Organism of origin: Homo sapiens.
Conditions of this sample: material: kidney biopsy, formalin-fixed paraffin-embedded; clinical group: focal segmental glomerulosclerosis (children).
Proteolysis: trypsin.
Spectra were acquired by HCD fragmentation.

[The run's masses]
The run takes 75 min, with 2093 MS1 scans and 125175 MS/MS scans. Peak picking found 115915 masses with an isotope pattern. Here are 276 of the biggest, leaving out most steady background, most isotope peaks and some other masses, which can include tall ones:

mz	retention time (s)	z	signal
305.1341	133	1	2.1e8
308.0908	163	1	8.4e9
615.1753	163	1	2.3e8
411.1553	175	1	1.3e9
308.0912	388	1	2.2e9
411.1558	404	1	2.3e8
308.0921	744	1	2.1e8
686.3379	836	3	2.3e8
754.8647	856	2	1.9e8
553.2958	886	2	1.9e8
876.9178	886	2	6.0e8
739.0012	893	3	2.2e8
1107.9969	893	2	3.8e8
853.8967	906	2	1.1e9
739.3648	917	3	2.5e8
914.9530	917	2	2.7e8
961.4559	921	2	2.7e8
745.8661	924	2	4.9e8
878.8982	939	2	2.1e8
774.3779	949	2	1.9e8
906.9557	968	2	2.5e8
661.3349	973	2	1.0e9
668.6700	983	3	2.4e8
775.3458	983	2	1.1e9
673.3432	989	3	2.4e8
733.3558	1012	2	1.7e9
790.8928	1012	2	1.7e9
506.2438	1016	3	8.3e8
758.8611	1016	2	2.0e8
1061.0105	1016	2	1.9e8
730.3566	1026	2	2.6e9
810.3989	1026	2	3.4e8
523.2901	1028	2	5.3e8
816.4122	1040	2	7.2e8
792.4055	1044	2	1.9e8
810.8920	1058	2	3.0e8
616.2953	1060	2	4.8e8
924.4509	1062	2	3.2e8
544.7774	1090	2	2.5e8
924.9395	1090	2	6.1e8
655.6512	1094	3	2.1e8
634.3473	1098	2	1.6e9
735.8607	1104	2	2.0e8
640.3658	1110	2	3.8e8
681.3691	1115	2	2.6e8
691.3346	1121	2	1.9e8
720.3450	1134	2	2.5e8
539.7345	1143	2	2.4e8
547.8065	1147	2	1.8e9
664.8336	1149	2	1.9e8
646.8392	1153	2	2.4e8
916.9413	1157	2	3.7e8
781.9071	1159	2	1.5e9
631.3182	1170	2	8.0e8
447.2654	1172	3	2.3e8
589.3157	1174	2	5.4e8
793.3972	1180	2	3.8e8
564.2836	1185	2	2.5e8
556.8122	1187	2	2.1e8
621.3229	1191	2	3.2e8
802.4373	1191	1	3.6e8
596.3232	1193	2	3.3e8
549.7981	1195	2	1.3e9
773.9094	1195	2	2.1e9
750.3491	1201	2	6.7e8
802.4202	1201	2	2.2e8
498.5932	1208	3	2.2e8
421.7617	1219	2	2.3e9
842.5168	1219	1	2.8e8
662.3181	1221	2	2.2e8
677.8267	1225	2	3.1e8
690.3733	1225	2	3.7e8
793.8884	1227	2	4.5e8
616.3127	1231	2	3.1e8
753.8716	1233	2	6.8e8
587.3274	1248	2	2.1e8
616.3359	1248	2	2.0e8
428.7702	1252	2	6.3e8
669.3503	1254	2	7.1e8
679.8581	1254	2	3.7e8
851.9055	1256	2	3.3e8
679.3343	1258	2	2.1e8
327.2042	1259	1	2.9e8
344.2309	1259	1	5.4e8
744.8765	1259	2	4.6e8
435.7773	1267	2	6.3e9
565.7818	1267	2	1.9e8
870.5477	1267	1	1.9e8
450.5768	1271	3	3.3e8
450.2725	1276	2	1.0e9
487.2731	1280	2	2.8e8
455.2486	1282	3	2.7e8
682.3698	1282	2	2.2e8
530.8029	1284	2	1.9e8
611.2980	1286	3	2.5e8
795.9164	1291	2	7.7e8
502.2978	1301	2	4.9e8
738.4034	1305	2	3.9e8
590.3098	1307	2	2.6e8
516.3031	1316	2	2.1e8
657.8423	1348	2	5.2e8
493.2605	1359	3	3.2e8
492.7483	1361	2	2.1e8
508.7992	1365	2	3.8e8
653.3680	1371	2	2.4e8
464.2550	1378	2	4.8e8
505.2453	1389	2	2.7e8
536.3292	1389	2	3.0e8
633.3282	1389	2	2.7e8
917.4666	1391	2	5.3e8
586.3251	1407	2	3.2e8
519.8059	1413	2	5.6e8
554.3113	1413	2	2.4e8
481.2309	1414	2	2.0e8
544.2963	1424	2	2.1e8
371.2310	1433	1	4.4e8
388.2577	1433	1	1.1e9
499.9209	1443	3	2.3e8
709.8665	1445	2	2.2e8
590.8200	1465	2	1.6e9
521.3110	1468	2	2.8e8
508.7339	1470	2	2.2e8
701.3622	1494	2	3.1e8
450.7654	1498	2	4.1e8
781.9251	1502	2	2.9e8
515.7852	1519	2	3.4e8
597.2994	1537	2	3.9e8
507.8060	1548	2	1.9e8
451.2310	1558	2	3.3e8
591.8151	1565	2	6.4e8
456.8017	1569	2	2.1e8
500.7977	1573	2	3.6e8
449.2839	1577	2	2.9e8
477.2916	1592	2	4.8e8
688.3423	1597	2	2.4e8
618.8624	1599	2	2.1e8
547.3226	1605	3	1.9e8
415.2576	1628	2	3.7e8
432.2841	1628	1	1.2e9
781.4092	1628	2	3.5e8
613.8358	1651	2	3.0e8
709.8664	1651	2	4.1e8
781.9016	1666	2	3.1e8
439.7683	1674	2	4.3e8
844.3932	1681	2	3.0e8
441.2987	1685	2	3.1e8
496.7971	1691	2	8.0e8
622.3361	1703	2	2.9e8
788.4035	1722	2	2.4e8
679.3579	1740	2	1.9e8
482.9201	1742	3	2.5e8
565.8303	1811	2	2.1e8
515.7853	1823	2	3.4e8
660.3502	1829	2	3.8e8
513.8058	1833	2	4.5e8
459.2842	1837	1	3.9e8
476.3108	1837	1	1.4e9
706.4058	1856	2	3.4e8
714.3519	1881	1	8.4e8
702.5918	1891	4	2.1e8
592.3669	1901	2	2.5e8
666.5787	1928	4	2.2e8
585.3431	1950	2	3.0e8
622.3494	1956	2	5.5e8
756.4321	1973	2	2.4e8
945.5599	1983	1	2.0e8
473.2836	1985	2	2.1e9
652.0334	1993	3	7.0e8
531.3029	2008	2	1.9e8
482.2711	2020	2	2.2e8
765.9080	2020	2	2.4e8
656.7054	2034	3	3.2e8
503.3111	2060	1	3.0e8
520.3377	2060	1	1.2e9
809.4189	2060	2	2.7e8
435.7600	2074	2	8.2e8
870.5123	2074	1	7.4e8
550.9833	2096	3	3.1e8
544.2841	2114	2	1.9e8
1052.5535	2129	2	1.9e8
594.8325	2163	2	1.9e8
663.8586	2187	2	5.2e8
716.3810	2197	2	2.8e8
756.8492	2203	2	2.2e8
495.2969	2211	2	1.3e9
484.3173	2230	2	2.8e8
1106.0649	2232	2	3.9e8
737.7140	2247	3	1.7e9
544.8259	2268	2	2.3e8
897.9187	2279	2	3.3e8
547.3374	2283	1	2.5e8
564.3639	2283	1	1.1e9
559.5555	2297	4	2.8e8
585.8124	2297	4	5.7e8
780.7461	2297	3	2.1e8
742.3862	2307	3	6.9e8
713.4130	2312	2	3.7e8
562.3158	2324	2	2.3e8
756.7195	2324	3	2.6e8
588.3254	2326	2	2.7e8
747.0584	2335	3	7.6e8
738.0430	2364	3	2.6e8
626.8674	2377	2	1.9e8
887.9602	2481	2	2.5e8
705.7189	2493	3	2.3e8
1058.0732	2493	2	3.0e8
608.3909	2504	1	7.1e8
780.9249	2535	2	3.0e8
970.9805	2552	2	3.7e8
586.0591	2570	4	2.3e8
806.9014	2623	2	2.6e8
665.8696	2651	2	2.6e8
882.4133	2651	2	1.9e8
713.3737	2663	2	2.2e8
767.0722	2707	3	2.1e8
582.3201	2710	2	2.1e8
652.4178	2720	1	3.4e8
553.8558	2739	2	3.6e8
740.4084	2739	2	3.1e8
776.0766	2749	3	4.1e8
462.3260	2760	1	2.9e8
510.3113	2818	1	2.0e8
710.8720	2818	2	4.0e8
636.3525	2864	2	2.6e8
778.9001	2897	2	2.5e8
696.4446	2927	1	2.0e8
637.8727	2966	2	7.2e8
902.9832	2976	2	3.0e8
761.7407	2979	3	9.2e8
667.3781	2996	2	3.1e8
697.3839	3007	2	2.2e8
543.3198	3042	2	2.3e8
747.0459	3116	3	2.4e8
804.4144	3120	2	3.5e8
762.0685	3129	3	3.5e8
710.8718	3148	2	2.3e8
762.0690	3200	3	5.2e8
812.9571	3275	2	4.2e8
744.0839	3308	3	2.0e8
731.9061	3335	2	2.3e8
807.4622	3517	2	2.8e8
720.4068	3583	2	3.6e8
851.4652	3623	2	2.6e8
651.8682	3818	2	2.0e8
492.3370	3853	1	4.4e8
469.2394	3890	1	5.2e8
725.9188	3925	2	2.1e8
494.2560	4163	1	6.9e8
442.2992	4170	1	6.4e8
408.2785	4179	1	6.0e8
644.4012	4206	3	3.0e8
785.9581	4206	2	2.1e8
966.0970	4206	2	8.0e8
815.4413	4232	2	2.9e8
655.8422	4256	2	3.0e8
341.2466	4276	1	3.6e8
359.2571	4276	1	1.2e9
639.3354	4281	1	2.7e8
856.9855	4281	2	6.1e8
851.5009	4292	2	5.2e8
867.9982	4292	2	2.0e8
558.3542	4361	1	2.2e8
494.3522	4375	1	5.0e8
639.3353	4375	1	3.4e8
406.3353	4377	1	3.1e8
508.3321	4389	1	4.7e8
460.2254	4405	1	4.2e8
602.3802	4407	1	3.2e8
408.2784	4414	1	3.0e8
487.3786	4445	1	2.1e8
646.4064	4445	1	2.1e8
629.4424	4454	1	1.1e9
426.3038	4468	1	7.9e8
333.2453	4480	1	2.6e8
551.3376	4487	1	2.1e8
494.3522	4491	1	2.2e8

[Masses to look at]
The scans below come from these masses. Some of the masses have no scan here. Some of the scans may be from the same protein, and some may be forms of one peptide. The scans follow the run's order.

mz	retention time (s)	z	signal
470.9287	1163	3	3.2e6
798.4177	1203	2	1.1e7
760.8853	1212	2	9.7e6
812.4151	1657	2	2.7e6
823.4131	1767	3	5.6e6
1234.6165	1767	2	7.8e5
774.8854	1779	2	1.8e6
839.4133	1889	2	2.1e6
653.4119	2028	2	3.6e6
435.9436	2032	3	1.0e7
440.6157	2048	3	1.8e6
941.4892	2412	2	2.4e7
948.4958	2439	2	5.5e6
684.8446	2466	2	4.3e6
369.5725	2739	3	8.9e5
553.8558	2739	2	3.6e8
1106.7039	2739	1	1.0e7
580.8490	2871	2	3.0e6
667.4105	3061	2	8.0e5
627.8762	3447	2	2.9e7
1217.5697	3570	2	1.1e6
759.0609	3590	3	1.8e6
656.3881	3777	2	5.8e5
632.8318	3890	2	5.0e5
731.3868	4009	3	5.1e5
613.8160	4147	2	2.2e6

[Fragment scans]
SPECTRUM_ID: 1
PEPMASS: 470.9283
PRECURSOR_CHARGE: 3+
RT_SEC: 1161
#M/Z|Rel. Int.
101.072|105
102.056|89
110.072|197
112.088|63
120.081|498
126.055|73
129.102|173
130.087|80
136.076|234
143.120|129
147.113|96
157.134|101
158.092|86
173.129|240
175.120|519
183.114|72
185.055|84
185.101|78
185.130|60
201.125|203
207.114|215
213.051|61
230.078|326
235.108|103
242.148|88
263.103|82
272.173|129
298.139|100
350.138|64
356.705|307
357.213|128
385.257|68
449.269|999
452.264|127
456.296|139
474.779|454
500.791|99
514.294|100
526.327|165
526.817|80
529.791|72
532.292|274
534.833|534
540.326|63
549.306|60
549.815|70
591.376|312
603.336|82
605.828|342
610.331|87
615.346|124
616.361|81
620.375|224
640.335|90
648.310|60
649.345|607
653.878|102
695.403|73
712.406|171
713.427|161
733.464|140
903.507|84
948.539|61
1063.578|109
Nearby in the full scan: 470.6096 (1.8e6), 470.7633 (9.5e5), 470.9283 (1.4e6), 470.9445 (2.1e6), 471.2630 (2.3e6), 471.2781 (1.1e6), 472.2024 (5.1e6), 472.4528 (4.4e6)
Explained peaks:
- immonium Q, 101.072
- immonium R-NH3, 112.088
- immonium F, 120.081
- y1-NH3, 158.092
- a2, 173.129
- y1, 175.120
- b2-H2O, 183.114
- b2, 201.125
- internal SFD, 350.138
- y8++, 474.779
- y9++, 532.292
- y10++, 605.828
- y5, 620.375
- y11-H2O++, 640.335
- y11++, 649.345
- y6, 733.464
- y9, 1063.578
Best match: ISFDSQISTTK[Dimethyl]R
Estimated confidence: highly likely, 85%
From: Laminin subunit alpha-5 (LAMA5, O15230)

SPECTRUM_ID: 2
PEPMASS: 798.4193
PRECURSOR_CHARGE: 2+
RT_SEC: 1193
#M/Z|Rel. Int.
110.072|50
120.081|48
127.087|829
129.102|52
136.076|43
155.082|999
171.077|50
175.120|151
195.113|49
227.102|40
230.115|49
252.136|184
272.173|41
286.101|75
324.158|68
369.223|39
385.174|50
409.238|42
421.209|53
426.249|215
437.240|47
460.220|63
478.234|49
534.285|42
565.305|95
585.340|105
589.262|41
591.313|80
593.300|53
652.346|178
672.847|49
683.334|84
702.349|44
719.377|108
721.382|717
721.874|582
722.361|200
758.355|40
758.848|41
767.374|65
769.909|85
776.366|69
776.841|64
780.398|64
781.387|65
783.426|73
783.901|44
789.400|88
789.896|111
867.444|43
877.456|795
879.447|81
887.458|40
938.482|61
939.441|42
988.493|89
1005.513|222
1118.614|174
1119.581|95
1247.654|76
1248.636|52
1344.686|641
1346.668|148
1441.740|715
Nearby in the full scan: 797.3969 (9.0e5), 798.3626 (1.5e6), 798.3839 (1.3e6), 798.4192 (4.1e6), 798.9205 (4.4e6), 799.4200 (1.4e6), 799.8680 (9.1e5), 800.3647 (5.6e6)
Explained peaks:
- a2, 127.087
- b2, 155.082
- y1, 175.120
- internal PP, 195.113
- internal PE, 227.102
- b3, 252.136
- y2, 272.173
- internal PPE, 324.158
- y3, 369.223
- internal PPPE, 421.209
- y4, 426.249
- internal PPEL, 437.240
- b5-H2O, 460.220
- b5, 478.234
- internal PPELQ, 565.305
- b6, 591.313
- y6, 652.346
- y12++, 672.847
- b7-NH3, 702.349
- b7, 719.377
- y13++, 721.382
- y14++, 769.909
- y7, 780.398
- p-H2O++, 789.400
- p-NH3++, 789.896
- y8, 877.456
- y9-NH3, 988.493
- y9, 1005.513
- y10, 1118.614
- y11, 1247.654
- y12, 1344.686
- y13, 1441.740
Best match: GPPPELQPQPEGPPR
Estimated confidence: almost certain, 99%
From: Laminin subunit alpha-5 (LAMA5, O15230)

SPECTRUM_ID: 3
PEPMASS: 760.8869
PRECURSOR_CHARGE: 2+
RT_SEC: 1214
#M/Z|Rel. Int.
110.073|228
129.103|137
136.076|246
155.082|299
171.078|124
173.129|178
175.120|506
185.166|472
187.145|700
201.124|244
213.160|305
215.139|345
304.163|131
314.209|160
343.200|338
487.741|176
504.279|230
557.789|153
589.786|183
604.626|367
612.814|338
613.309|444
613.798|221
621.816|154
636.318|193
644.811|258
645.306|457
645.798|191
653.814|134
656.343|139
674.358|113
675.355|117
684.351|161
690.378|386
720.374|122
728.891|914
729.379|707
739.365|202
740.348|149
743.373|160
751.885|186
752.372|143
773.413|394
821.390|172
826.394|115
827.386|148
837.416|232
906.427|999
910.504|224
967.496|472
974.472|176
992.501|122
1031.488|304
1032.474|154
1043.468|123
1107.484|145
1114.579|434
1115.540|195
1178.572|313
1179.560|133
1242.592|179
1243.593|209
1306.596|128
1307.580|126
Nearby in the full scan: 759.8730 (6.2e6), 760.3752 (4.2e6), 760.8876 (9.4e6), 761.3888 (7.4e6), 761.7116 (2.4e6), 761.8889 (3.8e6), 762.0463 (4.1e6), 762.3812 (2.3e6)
Explained peaks:
- immonium H, 110.073
- y1, 175.120
- a2, 187.145
- b2, 215.139
- y2, 304.163
- b3, 343.200
- y8++, 487.741
- y4, 504.279
- y10-CH4SO++, 557.789
- y10++, 589.786
- y11-CH4SO++, 621.816
- y11-H2O++, 644.811
- y11-NH3++, 645.306
- y11++, 653.814
- b6, 684.351
- y6, 690.378
- p-H2O++, 751.885
- p-NH3++, 752.372
- y7-CH4SO, 773.413
- y7, 837.416
- y9-CH4SO, 967.496
- y8, 974.472
- y9, 1031.488
- y10, 1178.572
Best match: TLQFGHM[Oxidation]SVTVER
Estimated confidence: almost certain, 99%
From: Laminin subunit alpha-5 (LAMA5, O15230)

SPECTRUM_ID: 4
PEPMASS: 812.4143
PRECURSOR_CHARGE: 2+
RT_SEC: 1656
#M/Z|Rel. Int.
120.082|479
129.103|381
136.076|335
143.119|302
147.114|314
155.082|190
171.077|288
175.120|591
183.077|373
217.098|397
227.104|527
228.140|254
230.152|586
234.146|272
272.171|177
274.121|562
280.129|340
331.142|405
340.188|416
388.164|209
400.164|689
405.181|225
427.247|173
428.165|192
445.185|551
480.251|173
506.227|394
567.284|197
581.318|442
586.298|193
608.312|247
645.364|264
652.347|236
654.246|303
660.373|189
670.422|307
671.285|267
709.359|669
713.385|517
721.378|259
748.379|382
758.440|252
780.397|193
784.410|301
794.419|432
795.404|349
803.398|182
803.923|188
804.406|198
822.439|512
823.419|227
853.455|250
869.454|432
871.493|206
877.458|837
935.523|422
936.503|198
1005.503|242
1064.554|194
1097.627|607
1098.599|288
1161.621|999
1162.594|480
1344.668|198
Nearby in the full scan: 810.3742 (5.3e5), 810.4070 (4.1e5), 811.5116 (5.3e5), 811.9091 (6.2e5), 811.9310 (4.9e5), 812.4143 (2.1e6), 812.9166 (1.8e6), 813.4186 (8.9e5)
Relative to scan 2, the neutral mass is about 27.99 Da heavier. Shared peaks include that scan's y1, y2, y6, y7, y8, y9, y12 and y13++. Shifted by that mass: scan 2's b2 to 183.077, b3 to 280.129, b5 to 506.227.
Explained peaks:
- a2, 155.082
- y1, 175.120
- b2, 183.077
- y2, 272.171
- b3, 280.129
- b5, 506.227
- y6, 652.347
- y13++, 721.378
- y7, 780.397
- p-H2O++, 803.398
- y8, 877.458
- y9, 1005.503
- y12, 1344.668
Best match: [Formyl]-GPPPELQPQPEGPPR
Estimated confidence: highly likely, 85%
From: Laminin subunit alpha-5 (LAMA5, O15230)

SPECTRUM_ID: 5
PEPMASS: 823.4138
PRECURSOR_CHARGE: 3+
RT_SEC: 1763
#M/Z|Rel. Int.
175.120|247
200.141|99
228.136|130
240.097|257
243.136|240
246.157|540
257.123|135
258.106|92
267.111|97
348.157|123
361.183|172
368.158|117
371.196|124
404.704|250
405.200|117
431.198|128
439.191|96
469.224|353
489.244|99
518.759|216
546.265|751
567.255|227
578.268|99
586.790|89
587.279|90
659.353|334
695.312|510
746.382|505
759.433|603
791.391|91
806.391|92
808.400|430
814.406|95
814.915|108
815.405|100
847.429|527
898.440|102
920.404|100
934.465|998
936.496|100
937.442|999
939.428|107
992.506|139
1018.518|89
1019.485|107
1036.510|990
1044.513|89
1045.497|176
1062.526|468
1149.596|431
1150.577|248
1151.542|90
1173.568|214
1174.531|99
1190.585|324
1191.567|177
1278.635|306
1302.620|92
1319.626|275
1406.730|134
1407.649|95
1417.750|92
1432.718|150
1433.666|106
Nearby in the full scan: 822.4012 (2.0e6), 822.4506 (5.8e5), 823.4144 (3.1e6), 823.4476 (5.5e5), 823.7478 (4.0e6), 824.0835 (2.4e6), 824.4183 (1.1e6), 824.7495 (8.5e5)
Explained peaks:
- y1, 175.120
- internal LE, 243.136
- y2, 246.157
- internal QQ, 257.123
- b2, 267.111
- b6++, 348.157
- y3, 361.183
- b3, 368.158
- internal QLE, 371.196
- b7++, 404.704
- b4, 439.191
- b8++, 469.224
- y4, 489.244
- b9++, 518.759
- y5, 546.265
- b5, 567.255
- y11-H2O++, 586.790
- y11-NH3++, 587.279
- y6, 659.353
- b6, 695.312
- y7, 746.382
- b7, 808.400
- y8, 847.429
- b8-NH3, 920.404
- y9, 934.465
- b8, 937.442
- b9-NH3, 1019.485
- b9, 1036.510
- y10-H2O, 1044.513
- y10-NH3, 1045.497
- y10, 1062.526
- b10, 1149.596
- y11-NH3, 1173.568
- y11, 1190.585
- b11, 1278.635
- y12, 1319.626
- y13, 1432.718
Best match: HETAQQLEVLEQQSTSLGQDAR
Estimated confidence: almost certain, 99%
From: Laminin subunit alpha-5 (LAMA5, O15230)

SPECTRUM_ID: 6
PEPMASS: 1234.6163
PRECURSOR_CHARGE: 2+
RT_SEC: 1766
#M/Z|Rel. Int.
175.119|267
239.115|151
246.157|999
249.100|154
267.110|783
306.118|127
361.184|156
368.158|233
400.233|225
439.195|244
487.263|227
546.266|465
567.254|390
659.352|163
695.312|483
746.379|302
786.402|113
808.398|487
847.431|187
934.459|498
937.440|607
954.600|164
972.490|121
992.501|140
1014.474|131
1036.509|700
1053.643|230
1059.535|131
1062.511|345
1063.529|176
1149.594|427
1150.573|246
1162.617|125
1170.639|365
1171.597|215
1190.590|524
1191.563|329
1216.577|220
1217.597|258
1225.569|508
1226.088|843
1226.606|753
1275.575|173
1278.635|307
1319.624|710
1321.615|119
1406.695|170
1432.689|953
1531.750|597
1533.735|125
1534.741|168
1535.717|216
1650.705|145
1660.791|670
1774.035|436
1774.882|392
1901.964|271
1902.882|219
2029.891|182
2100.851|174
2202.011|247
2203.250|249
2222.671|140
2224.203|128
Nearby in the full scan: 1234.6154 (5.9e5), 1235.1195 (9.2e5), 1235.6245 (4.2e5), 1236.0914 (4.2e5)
The same neutral mass as scan 5, in a different charge state and at about the same time. The peaks in common include scan 5's y5, y6, y7, y8, y9, y10, y11 and y12.
Explained peaks:
- y1, 175.119
- a2, 239.115
- y2, 246.157
- b2-H2O, 249.100
- b2, 267.110
- y3, 361.184
- b3, 368.158
- b4, 439.195
- y5, 546.266
- b5, 567.254
- y6, 659.352
- b6, 695.312
- y7, 746.379
- b7, 808.398
- y8, 847.431
- y9, 934.459
- b8, 937.440
- b9, 1036.509
- y10, 1062.511
- b10, 1149.594
- y11, 1190.590
- p-NH3++, 1226.088
- b11, 1278.635
- y12, 1319.624
- b12, 1406.695
- b13, 1534.741
- y17, 1901.964
Best match: HETAQQLEVLEQQSTSLGQDAR
Estimated confidence: almost certain, 99%
From: Laminin subunit alpha-5 (LAMA5, O15230)

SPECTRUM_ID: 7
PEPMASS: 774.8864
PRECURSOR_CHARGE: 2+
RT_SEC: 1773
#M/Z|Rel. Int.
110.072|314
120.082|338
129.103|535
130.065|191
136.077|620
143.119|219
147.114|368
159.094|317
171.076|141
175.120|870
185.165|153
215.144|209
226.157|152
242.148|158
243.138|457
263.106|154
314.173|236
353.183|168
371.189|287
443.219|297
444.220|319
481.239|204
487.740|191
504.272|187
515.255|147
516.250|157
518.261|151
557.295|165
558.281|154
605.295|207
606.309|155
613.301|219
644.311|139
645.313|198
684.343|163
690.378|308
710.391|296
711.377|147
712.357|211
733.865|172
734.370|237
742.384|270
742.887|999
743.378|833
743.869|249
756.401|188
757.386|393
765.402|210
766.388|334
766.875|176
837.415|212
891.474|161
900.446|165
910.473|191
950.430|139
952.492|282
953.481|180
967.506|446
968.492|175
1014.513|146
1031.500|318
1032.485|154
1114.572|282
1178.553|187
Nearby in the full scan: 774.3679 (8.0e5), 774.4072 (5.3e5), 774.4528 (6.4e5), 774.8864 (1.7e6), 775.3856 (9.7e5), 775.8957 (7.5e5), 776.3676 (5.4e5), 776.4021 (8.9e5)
Relative to scan 3, the neutral mass is about 28.00 Da heavier. The peaks in common include scan 3's y1, y4, y6, y7, y8++, y9 and y10. Shifted by that mass: that scan's b2 to 243.138, b3 to 371.189.
Explained peaks:
- immonium H, 110.072
- immonium F, 120.082
- y1, 175.120
- b2, 243.138
- b3-H2O, 353.183
- b3, 371.189
- y8++, 487.740
- y4, 504.272
- y9++, 516.250
- b4, 518.261
- y11-NH3++, 645.313
- y6, 690.378
- y7, 837.415
- y8-CH4SO, 910.473
- y9, 1031.500
- y10-CH4SO, 1114.572
- y10, 1178.553
Best match: [Formyl]-TLQFGHM[Oxidation]SVTVER
Estimated confidence: more likely than not, 80%
From: Laminin subunit alpha-5 (LAMA5, O15230), if the peptide is right

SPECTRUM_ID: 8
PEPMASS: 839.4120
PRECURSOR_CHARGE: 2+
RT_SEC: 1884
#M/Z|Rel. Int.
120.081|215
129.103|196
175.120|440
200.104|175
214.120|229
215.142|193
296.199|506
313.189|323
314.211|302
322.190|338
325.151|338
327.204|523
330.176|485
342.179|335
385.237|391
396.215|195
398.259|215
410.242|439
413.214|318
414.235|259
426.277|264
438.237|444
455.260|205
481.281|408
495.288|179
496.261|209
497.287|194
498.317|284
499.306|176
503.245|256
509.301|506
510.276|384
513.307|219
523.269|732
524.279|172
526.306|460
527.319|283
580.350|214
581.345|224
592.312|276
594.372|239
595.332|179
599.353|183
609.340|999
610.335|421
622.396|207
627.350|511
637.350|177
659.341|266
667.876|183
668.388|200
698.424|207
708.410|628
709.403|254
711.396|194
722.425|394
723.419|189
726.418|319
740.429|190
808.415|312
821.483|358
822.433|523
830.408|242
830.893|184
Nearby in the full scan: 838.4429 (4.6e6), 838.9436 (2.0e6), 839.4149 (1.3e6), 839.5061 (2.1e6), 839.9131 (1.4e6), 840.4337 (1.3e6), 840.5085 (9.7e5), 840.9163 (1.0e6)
Explained peaks:
- immonium F, 120.081
- y1, 175.120
- y4, 503.245
- y9++, 523.269
- y5, 659.341
- p-H2O++, 830.408
- p-NH3++, 830.893
Best match: [Formyl]-TFQLDTAVDRPC[Carbamidomethyl]AR
Estimated confidence: less likely, 30%
From: Laminin subunit alpha-5 (LAMA5, O15230), if the peptide is right

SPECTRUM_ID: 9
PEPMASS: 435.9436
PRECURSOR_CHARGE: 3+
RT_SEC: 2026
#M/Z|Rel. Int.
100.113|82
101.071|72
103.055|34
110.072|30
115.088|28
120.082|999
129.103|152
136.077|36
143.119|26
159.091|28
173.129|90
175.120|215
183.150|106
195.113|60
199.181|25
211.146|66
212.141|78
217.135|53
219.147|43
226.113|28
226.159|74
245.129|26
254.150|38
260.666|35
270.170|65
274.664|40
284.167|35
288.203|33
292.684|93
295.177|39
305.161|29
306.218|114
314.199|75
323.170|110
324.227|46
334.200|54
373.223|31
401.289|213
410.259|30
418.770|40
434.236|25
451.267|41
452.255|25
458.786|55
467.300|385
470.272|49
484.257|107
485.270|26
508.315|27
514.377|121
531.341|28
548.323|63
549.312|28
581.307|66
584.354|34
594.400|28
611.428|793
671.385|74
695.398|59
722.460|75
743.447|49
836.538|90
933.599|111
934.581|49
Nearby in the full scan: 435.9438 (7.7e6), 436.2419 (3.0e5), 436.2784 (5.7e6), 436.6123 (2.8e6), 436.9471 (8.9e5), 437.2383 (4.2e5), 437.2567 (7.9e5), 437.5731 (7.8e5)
Explained peaks:
- immonium Q, 101.071
- immonium F, 120.082
- y1, 175.120
- internal PI-CO, 183.150
- internal PP, 195.113
- internal PI, 211.146
- a2, 217.135
- b2, 245.129
- b5++, 284.167
- y2, 288.203
- y5++, 306.218
- internal PPQ, 323.170
- internal PII, 324.227
- b3, 373.223
- y3, 401.289
- y7-NH3++, 410.259
- y7++, 418.770
- internal KPPQ, 451.267
- y8-NH3++, 458.786
- y8++, 467.300
- b4, 470.272
- y4, 514.377
- y9++, 531.341
- internal PKPPQ, 548.323
- b5-H2O, 549.312
- y5-NH3, 594.400
- y5, 611.428
- b6, 695.398
- y6-NH3, 722.460
- y7, 836.538
- y8, 933.599
Best match: FPKPPQPIILR
Estimated confidence: almost certain, 99%
From: Laminin subunit alpha-5 (LAMA5, O15230)

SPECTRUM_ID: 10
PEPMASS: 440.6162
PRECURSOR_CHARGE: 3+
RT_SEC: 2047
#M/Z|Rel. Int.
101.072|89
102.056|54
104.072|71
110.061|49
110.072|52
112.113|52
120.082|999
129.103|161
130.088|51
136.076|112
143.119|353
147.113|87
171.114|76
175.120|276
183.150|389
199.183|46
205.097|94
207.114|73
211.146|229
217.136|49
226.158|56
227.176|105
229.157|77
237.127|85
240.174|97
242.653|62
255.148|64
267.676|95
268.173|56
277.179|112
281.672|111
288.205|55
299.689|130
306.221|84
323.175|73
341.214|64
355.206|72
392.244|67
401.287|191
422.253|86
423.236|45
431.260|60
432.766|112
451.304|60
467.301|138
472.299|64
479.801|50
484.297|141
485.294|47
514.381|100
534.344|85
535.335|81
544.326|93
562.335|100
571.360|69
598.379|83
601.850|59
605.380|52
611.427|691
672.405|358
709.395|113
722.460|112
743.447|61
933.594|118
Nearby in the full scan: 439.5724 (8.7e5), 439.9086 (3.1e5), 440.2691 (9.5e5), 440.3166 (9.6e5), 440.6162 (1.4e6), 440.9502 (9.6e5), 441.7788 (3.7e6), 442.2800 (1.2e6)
Against scan 9, the neutral mass is about 14.02 Da heavier. Recurring here: that scan's y1, y2, y3, y4, y5, y5++, y8 and y8++. Shifted by that mass: that scan's b4 to 484.297.
Explained peaks:
- immonium Q, 101.072
- immonium F, 120.082
- y1, 175.120
- internal PI-CO, 183.150
- internal II-CO, 199.183
- internal PI, 211.146
- a2, 217.136
- internal II, 227.176
- internal PK[Methyl], 240.174
- b4++, 242.653
- y2, 288.205
- y5++, 306.221
- internal PPQ, 323.175
- b6++, 355.206
- y3, 401.287
- y8++, 467.301
- b4, 484.297
- y4, 514.381
- internal PK[Methyl]PPQ, 562.335
- y5, 611.427
- b6, 709.395
- y6-NH3, 722.460
- y8, 933.594
Best match: FPK[Methyl]PPQPIILR
Estimated confidence: highly likely, 85%
From: Laminin subunit alpha-5 (LAMA5, O15230)

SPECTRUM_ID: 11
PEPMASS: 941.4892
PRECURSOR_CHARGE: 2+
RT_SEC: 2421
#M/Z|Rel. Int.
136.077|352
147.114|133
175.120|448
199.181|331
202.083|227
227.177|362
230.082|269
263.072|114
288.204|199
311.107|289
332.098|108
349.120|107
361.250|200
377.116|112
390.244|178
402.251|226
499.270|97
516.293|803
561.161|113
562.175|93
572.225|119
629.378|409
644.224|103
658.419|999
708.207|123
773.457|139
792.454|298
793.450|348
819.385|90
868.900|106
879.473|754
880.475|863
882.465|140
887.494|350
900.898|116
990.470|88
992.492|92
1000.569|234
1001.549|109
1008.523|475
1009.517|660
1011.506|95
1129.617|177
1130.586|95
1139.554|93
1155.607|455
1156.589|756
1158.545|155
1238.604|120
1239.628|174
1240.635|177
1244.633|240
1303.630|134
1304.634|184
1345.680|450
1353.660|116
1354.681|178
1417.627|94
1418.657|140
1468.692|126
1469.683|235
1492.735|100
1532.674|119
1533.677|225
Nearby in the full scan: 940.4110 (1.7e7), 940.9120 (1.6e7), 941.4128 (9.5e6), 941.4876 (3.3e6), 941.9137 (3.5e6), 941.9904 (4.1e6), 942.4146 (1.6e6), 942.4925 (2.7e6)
Explained peaks:
- immonium Y, 136.077
- y1, 147.114
- a2, 199.181
- b2, 227.177
- y3, 361.250
- b3, 390.244
- y6, 658.419
- y7, 773.457
- y14-H2O++, 819.385
- y8, 887.494
- y10, 1129.617
- y11, 1244.633
- y12, 1345.680
- y13, 1492.735
Best match: ILYM[Oxidation]TDE[Methyl]VNDPSLTIK
Estimated confidence: about even, 55%
From: Cytochrome c oxidase subunit 2 (MT-CO2, P00403), if the peptide is right

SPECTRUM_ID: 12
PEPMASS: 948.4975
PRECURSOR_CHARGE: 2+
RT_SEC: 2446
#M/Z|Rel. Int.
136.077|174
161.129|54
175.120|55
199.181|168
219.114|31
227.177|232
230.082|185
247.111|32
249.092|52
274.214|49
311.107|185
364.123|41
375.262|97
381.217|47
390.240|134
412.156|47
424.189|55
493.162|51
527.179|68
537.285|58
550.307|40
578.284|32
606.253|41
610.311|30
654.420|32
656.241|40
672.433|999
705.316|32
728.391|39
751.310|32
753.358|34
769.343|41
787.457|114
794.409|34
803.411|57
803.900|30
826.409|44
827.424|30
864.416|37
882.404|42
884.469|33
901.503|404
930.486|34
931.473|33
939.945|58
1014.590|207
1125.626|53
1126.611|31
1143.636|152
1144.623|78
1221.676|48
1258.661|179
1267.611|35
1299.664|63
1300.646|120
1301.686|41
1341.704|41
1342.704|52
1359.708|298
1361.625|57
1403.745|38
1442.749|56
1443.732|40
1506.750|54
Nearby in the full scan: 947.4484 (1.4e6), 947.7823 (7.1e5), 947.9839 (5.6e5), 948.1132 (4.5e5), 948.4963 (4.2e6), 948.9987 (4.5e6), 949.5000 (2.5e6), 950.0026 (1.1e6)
Explained peaks: none made
Best match: no confident match

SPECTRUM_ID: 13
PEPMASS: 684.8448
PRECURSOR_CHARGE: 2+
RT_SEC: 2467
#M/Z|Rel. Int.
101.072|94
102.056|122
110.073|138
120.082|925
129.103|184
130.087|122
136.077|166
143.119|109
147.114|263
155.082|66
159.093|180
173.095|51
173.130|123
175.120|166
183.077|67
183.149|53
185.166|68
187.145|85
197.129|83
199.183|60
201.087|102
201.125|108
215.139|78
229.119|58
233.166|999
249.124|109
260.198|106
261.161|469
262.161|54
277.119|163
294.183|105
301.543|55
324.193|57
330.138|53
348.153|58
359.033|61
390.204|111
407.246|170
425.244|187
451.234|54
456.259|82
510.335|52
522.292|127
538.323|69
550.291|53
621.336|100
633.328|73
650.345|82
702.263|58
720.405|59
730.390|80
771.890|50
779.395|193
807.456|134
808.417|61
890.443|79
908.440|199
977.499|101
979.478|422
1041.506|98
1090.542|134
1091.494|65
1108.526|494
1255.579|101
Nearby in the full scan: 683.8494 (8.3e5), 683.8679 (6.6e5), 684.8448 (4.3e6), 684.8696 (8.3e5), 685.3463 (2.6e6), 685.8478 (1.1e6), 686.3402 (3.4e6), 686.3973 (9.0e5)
Explained peaks:
- immonium Q, 101.072
- immonium E, 102.056
- immonium F, 120.082
- y1-H2O, 129.103
- y1-NH3, 130.087
- y1, 147.114
- internal EA-H2O, 183.077
- internal EA, 201.087
- internal DL-CO, 201.125
- internal DL, 229.119
- a2, 233.166
- internal FE-CO, 249.124
- b2, 261.161
- internal FE, 277.119
- y2, 294.183
- b3, 390.204
- y4, 522.292
- y5-NH3, 633.328
- y5, 650.345
- y6, 779.395
- y7, 908.440
- y8, 979.478
- y9-NH3, 1091.494
- y9, 1108.526
- y10, 1255.579
Best match: LFEAEEQDLFK
Estimated confidence: almost certain, 99%
From: EH domain-containing protein 1 (EHD1, Q9H4M9)
Looks chimeric with: LTLSM[Oxidation]SVAVEFR/2 at m/z 684.87, with y1 175.120, b2 215.139, y3 451.234, y5 621.336, y6 720.405, y9 1041.506

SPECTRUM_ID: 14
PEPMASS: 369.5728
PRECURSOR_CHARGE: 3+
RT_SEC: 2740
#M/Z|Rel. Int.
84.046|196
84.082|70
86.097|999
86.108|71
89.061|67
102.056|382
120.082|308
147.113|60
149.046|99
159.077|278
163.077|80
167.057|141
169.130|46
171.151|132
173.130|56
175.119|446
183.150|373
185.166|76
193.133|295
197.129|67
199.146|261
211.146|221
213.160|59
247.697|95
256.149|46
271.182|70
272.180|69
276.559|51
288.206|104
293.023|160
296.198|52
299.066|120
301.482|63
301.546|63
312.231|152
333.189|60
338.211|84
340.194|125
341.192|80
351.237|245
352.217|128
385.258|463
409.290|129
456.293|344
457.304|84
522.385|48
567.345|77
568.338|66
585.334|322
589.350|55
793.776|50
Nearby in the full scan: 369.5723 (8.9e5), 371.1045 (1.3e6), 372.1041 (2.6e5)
Explained peaks:
- immonium E-H2O, 84.046
- immonium L/I, 86.097
- immonium E, 102.056
- a2, 171.151
- y1, 175.119
- internal LP-CO, 183.150
- internal VL-CO, 185.166
- y3++, 193.133
- b2, 199.146
- internal LP, 211.146
- internal VL, 213.160
- y2-NH3, 271.182
- y2, 288.206
- b3, 312.231
- y3, 385.258
- b4, 409.290
- y4, 456.293
- y5, 585.334
Best match: VVLPIEAPIR
Estimated confidence: almost certain, 99%
From: Cytochrome c oxidase subunit 2 (MT-CO2, P00403)

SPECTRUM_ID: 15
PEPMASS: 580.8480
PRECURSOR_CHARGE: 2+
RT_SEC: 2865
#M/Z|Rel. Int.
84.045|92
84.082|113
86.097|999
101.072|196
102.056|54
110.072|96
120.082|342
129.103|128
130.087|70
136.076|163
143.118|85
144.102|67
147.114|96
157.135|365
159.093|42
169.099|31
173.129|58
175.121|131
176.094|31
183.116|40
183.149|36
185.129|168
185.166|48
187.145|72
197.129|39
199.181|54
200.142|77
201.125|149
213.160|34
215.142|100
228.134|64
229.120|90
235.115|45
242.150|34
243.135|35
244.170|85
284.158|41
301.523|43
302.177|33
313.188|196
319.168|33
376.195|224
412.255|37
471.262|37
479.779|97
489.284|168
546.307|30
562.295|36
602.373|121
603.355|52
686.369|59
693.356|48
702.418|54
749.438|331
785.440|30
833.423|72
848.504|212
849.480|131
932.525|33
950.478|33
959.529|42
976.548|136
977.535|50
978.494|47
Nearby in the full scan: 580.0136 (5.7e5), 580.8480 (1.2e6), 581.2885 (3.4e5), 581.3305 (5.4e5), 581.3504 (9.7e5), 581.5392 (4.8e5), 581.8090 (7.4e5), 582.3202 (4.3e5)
Explained peaks:
- immonium Q-NH3, 84.045
- immonium L/I, 86.097
- immonium Q, 101.072
- immonium F, 120.082
- a2, 157.135
- y1, 175.121
- b2, 185.129
- internal QV-CO, 200.142
- internal QV, 228.134
- internal IQ, 242.150
- b3, 313.188
- y3, 319.168
- y4, 376.195
- b4, 412.255
- y5-H2O, 471.262
- y9-H2O++, 479.779
- y5, 489.284
- y6, 602.373
- y7, 749.438
- y8, 848.504
- y9-NH3, 959.529
- y9, 976.548
Best match: AIQVFLLGGSR
Estimated confidence: almost certain, 99%
From: Laminin subunit alpha-5 (LAMA5, O15230)

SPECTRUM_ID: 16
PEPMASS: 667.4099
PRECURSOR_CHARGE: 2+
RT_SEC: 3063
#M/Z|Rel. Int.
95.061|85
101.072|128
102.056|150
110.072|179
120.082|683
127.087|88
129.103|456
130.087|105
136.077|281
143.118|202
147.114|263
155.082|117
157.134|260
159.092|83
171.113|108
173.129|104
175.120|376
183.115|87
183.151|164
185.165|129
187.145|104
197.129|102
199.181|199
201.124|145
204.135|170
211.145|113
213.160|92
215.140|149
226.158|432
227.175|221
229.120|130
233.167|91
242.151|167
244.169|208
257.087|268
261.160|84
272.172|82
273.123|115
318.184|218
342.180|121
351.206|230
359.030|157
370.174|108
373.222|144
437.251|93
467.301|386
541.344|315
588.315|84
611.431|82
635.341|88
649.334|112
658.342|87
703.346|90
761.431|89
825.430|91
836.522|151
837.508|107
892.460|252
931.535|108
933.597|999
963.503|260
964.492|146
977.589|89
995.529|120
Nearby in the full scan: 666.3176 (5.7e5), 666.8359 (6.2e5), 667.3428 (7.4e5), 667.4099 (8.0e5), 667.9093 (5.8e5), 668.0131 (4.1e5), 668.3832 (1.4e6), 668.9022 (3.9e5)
Explained peaks:
- immonium Q, 101.072
- immonium F, 120.082
- y1, 175.120
- b2, 273.123
- a3, 373.222
- y8++, 467.301
- y5, 611.431
- y7, 836.522
- y8, 933.597
Best match: [Formyl]-FPKPPQPIILR
Estimated confidence: about even, 40%
Competing matches: FPK[Formyl]PPQPIILR [less likely, 30%]
From: Laminin subunit alpha-5 (LAMA5, O15230), if the peptide is right

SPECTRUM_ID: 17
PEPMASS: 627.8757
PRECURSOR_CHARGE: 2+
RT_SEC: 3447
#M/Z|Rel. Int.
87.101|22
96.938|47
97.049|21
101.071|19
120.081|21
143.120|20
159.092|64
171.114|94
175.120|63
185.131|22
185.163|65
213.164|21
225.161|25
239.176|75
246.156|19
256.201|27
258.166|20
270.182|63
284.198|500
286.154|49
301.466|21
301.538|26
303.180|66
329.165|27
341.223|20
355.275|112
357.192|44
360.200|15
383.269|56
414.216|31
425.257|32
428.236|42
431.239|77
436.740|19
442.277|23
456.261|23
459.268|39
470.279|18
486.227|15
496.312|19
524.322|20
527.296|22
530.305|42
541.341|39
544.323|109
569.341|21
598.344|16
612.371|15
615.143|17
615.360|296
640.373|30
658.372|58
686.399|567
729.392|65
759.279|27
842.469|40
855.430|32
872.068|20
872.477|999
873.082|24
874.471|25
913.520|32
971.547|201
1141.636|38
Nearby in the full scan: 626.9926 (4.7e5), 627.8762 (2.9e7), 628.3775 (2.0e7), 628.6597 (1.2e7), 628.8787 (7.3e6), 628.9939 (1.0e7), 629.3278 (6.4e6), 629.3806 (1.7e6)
Explained peaks:
- immonium Q, 101.071
- a2, 143.120
- immonium W, 159.092
- b2, 171.114
- y1, 175.120
- internal AL, 185.131
- y2, 246.156
- a3, 256.201
- internal GLV, 270.182
- b3, 284.198
- y3-NH3, 286.154
- y3, 303.180
- internal WAA, 329.165
- internal VWA, 357.192
- b4, 383.269
- y4-NH3, 414.216
- y4, 431.239
- y8++, 436.740
- internal GLVW, 456.261
- internal LVWA, 470.279
- y5-NH3, 527.296
- y5, 544.323
- b5, 569.341
- y6, 615.360
- y7, 686.399
- y8, 872.477
- y9, 971.547
Best match: LGLVWAALQGAR
Estimated confidence: almost certain, 99%
From: Laminin subunit alpha-5 (LAMA5, O15230)
Looks chimeric with: NEEDAAELVALAQAVNAR/3 at m/z 628.66, with y3 360.200, y4 459.268, y5 530.305, b7 759.279, y9 913.520

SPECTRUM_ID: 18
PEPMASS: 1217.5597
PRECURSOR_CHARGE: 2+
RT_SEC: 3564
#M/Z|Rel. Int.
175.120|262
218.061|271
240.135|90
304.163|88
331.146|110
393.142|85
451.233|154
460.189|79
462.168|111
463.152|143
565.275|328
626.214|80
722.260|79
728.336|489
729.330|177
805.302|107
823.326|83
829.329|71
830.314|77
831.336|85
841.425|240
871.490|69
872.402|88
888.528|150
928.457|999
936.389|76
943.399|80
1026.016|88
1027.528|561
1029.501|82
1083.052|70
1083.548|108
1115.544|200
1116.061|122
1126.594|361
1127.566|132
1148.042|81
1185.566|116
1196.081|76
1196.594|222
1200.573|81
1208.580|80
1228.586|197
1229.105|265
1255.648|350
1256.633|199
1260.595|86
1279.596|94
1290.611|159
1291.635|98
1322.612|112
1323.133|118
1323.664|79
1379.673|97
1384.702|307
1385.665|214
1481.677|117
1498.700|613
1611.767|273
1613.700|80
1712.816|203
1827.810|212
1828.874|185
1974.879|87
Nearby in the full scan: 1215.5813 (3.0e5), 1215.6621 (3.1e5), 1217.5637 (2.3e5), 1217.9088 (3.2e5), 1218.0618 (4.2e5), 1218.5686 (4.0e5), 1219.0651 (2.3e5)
Explained peaks:
- y1, 175.120
- b2, 218.061
- y2, 304.163
- b3, 331.146
- y3, 451.233
- b4, 460.189
- y4, 565.275
- b6, 722.260
- y5, 728.336
- y6, 841.425
- y7, 928.457
- b8, 936.389
- y8, 1027.528
- y9, 1126.594
- y10, 1255.648
Best match: GC[Carbamidomethyl]IEM[Oxidation]DTLNEEVVSLYNFER
Estimated confidence: almost certain, 99%
From: Laminin subunit alpha-5 (LAMA5, O15230)

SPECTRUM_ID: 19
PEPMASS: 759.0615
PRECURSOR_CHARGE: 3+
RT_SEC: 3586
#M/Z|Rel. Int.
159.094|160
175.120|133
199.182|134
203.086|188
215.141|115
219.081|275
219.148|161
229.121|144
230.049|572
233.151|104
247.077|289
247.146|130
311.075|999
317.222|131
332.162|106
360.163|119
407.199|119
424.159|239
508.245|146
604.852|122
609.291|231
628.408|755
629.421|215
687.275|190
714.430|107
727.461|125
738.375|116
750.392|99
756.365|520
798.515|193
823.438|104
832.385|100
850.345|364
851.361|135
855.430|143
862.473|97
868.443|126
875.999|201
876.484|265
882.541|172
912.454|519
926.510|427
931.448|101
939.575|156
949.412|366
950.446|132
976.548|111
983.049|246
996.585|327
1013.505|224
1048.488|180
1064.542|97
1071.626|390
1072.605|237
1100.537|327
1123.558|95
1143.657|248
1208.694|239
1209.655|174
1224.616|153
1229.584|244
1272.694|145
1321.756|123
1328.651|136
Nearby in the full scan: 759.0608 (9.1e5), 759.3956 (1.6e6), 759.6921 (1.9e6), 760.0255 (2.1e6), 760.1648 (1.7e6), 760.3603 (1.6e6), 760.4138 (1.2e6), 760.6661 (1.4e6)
Explained peaks:
- immonium W, 159.094
- b2-CH4SO, 247.077
- b2, 311.075
- y3, 317.222
- b3-CH4SO, 360.163
- b3, 424.159
- y11++, 604.852
- y6, 628.408
- y8, 798.515
- y17++, 926.510
- y18++, 983.049
- y10, 1071.626
- y11, 1208.694
- y12, 1321.756
Best match: M[Oxidation]M[Dioxidation]ITSQDVLHSWAVPTLGLK
Estimated confidence: highly likely, 90%
From: Cytochrome c oxidase subunit 2 (MT-CO2, P00403)

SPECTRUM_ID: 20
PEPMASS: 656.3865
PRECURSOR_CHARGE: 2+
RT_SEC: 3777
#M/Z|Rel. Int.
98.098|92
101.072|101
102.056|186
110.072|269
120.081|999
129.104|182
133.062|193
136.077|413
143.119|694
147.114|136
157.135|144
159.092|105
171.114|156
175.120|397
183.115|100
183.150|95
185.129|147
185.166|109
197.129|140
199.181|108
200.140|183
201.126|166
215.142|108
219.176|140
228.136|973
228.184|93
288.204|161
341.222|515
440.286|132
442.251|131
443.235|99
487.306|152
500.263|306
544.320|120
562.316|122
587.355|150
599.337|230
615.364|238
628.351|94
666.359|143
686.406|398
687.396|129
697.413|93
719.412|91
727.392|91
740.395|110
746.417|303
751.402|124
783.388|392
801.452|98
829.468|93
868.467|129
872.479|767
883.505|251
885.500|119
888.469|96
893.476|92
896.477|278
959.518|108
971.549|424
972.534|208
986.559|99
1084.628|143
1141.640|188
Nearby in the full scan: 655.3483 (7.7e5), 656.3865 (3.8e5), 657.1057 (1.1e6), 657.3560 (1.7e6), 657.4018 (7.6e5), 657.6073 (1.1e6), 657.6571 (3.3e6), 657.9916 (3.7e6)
Against scan 17, the neutral mass is about 57.02 Da heavier. The peaks in common include that scan's y1, y5, y6, y7, y8 and y9. Shifted by that mass: scan 17's b2 to 228.136, b3 to 341.222, b4 to 440.286.
Explained peaks:
- immonium Q, 101.072
- a1, 143.119
- immonium W, 159.092
- b1, 171.114
- y1, 175.120
- a2, 200.140
- b2, 228.136
- b3, 341.222
- b4, 440.286
- internal WAAL, 442.251
- y5, 544.320
- y6, 615.364
- y7, 686.406
- b6, 697.413
- y8, 872.479
- y9, 971.549
- y10, 1084.628
- y11, 1141.640
Best match: [Carbamidomethyl]-LGLVWAALQGAR
Estimated confidence: highly likely, 90%
From: Laminin subunit alpha-5 (LAMA5, O15230)

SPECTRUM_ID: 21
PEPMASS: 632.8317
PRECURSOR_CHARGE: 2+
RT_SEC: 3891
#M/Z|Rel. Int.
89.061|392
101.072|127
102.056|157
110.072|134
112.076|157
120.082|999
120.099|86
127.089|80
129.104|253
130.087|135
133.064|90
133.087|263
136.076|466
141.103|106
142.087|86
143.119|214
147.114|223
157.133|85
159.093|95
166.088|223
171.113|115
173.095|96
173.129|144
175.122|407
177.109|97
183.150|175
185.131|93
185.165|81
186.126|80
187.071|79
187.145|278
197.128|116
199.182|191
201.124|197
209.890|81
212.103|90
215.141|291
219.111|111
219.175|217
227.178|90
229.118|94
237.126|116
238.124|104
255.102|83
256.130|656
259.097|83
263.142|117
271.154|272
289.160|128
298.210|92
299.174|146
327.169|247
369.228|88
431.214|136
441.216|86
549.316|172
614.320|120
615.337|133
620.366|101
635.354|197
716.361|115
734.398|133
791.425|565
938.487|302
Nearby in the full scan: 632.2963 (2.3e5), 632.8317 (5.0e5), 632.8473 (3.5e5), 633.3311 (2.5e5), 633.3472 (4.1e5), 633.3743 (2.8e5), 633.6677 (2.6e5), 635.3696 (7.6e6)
Explained peaks:
- immonium F, 120.082
- b1, 142.087
- y1, 175.122
- b2, 256.130
- y2-H2O, 271.154
- y2, 289.160
- a3, 299.174
- b3, 327.169
- y4, 549.316
- y6, 734.398
- y7, 791.425
- y8, 938.487
Best match: [Formyl]-LNAFGNAFLNR
Estimated confidence: highly likely, 90%
From: EH domain-containing protein 1 (EHD1, Q9H4M9) (or a close relative)

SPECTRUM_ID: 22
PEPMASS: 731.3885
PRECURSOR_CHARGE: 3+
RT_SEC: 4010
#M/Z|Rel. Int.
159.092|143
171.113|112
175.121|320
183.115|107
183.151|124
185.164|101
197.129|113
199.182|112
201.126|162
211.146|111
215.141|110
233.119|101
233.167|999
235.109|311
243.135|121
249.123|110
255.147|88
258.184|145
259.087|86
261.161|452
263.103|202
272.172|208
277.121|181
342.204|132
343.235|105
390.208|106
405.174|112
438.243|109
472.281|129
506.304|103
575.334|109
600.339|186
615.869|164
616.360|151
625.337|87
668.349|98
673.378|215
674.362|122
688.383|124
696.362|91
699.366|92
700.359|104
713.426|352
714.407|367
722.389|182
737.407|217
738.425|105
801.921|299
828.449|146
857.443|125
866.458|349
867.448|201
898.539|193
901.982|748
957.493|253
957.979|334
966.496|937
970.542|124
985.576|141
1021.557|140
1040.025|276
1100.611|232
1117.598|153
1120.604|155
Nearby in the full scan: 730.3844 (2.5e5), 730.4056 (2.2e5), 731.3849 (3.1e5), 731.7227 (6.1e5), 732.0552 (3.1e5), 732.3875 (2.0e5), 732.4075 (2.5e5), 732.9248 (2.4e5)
Explained peaks:
- y1, 175.121
- internal SL-H2O, 183.115
- internal LP-CO, 183.151
- internal SL, 201.126
- internal LP, 211.146
- a2, 233.167
- internal FE-CO, 249.123
- y2-NH3, 255.147
- b2, 261.161
- y2, 272.172
- internal FE, 277.121
- b3, 390.208
- y4, 472.281
- y5, 600.339
- y10++, 615.869
- y11++, 673.378
- y6, 713.426
- y12++, 737.407
- y13++, 801.921
- y7, 828.449
- y14-H2O++, 857.443
- y14++, 866.458
- y15++, 901.982
- y16-H2O++, 957.493
- y16-NH3++, 957.979
- y16++, 966.496
- y17++, 1040.025
- y9-NH3, 1100.611
Best match: LFEAEEQDLFK[Methyl]DIQSLPR
Estimated confidence: highly likely, 85%
From: EH domain-containing protein 1 (EHD1, Q9H4M9)

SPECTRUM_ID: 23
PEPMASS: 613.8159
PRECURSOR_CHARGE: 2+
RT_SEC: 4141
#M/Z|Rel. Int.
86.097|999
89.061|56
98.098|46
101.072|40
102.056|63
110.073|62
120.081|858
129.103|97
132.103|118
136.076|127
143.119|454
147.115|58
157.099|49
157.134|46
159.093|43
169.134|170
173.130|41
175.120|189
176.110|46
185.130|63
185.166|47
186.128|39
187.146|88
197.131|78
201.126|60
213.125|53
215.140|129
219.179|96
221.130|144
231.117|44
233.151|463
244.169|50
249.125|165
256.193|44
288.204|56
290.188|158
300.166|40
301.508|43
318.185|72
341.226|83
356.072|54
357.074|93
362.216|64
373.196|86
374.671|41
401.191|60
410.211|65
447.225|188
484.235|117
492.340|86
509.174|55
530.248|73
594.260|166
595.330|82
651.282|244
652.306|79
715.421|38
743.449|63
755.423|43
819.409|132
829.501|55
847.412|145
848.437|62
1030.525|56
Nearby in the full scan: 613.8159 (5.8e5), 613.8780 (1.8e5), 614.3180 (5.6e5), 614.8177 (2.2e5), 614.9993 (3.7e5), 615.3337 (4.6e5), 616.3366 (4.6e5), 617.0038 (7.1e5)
Explained peaks:
- immonium L/I, 86.097
- immonium E, 102.056
- immonium F, 120.081
- y1, 132.103
- a1, 143.119
- internal PV-CO, 169.134
- internal PV, 197.131
- y2-H2O, 215.140
- internal FT-CO, 221.130
- y2, 233.151
- internal FT, 249.125
- a2, 290.188
- b2-H2O, 300.166
- b2, 318.185
- internal M[Oxidation]GPV, 401.191
- b3, 447.225
- b4, 594.260
- b5, 651.282
- a7, 819.409
- b7, 847.412
Best match: [Carbamidomethyl]-IFEM[Oxidation]GPVFTL
Estimated confidence: more likely than not, 70%
From: Cytochrome c oxidase subunit 2 (MT-CO2, P00403), if the peptide is right

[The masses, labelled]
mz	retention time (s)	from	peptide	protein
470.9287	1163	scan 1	ISFDSQISTTK[Dimethyl]R	LAMA5
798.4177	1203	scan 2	GPPPELQPQPEGPPR	LAMA5
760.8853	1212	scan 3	TLQFGHM[Oxidation]SVTVER	LAMA5
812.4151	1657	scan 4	[Formyl]-GPPPELQPQPEGPPR	LAMA5
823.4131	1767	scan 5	HETAQQLEVLEQQSTSLGQDAR	LAMA5
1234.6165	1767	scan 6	HETAQQLEVLEQQSTSLGQDAR	LAMA5
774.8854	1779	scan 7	[Formyl]-TLQFGHM[Oxidation]SVTVER (uncertain)	LAMA5, if the peptide is right
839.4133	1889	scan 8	[Formyl]-TFQLDTAVDRPC[Carbamidomethyl]AR (only a guess)	LAMA5, if the peptide is right
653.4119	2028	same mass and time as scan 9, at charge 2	FPKPPQPIILR	LAMA5
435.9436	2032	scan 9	FPKPPQPIILR	LAMA5
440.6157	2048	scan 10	FPK[Methyl]PPQPIILR	LAMA5
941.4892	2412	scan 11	ILYM[Oxidation]TDE[Methyl]VNDPSLTIK (uncertain)	MT-CO2, if the peptide is right
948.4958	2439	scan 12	unknown	-
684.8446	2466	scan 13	LFEAEEQDLFK	EHD1
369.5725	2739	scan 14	VVLPIEAPIR	MT-CO2
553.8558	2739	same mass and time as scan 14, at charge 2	VVLPIEAPIR	MT-CO2
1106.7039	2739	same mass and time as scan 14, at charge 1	VVLPIEAPIR	MT-CO2
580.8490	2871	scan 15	AIQVFLLGGSR	LAMA5
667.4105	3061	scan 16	[Formyl]-FPKPPQPIILR (only a guess)	LAMA5, if the peptide is right
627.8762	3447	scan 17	LGLVWAALQGAR	LAMA5
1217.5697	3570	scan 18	GC[Carbamidomethyl]IEM[Oxidation]DTLNEEVVSLYNFER	LAMA5
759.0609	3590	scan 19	M[Oxidation]M[Dioxidation]ITSQDVLHSWAVPTLGLK	MT-CO2
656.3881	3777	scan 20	[Carbamidomethyl]-LGLVWAALQGAR	LAMA5
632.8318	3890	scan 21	[Formyl]-LNAFGNAFLNR	EHD1 (or a close relative)
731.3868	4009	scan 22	LFEAEEQDLFK[Methyl]DIQSLPR	EHD1
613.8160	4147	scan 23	[Carbamidomethyl]-IFEM[Oxidation]GPVFTL (uncertain)	MT-CO2, if the peptide is right

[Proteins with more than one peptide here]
- Scans 1, 2, 3, 4, 5, 6, 9, 10, 15, 17, 18 and 20: 8 peptides of Laminin subunit alpha-5 (LAMA5, O15230). These scans cover residues 1225-1235, 2227-2248, 2583-2594, 2836-2848, 2898-2917, 2954-2965, 3026-3036 and 3229-3243 of its 3695 residues. Scans 7, 8 and 16 may belong here too.
- Scans 13, 21 and 22: 3 peptides of EH domain-containing protein 1 (EHD1, Q9H4M9). These scans cover residues 125-135 and 270-287 of its 534 residues. 1 of the peptides could also come from a close relative.
- Scans 14 and 19: 2 peptides of Cytochrome c oxidase subunit 2 (MT-CO2, P00403). These scans cover residues 142-171 of its 227 residues. Scans 11 and 23 may belong here too.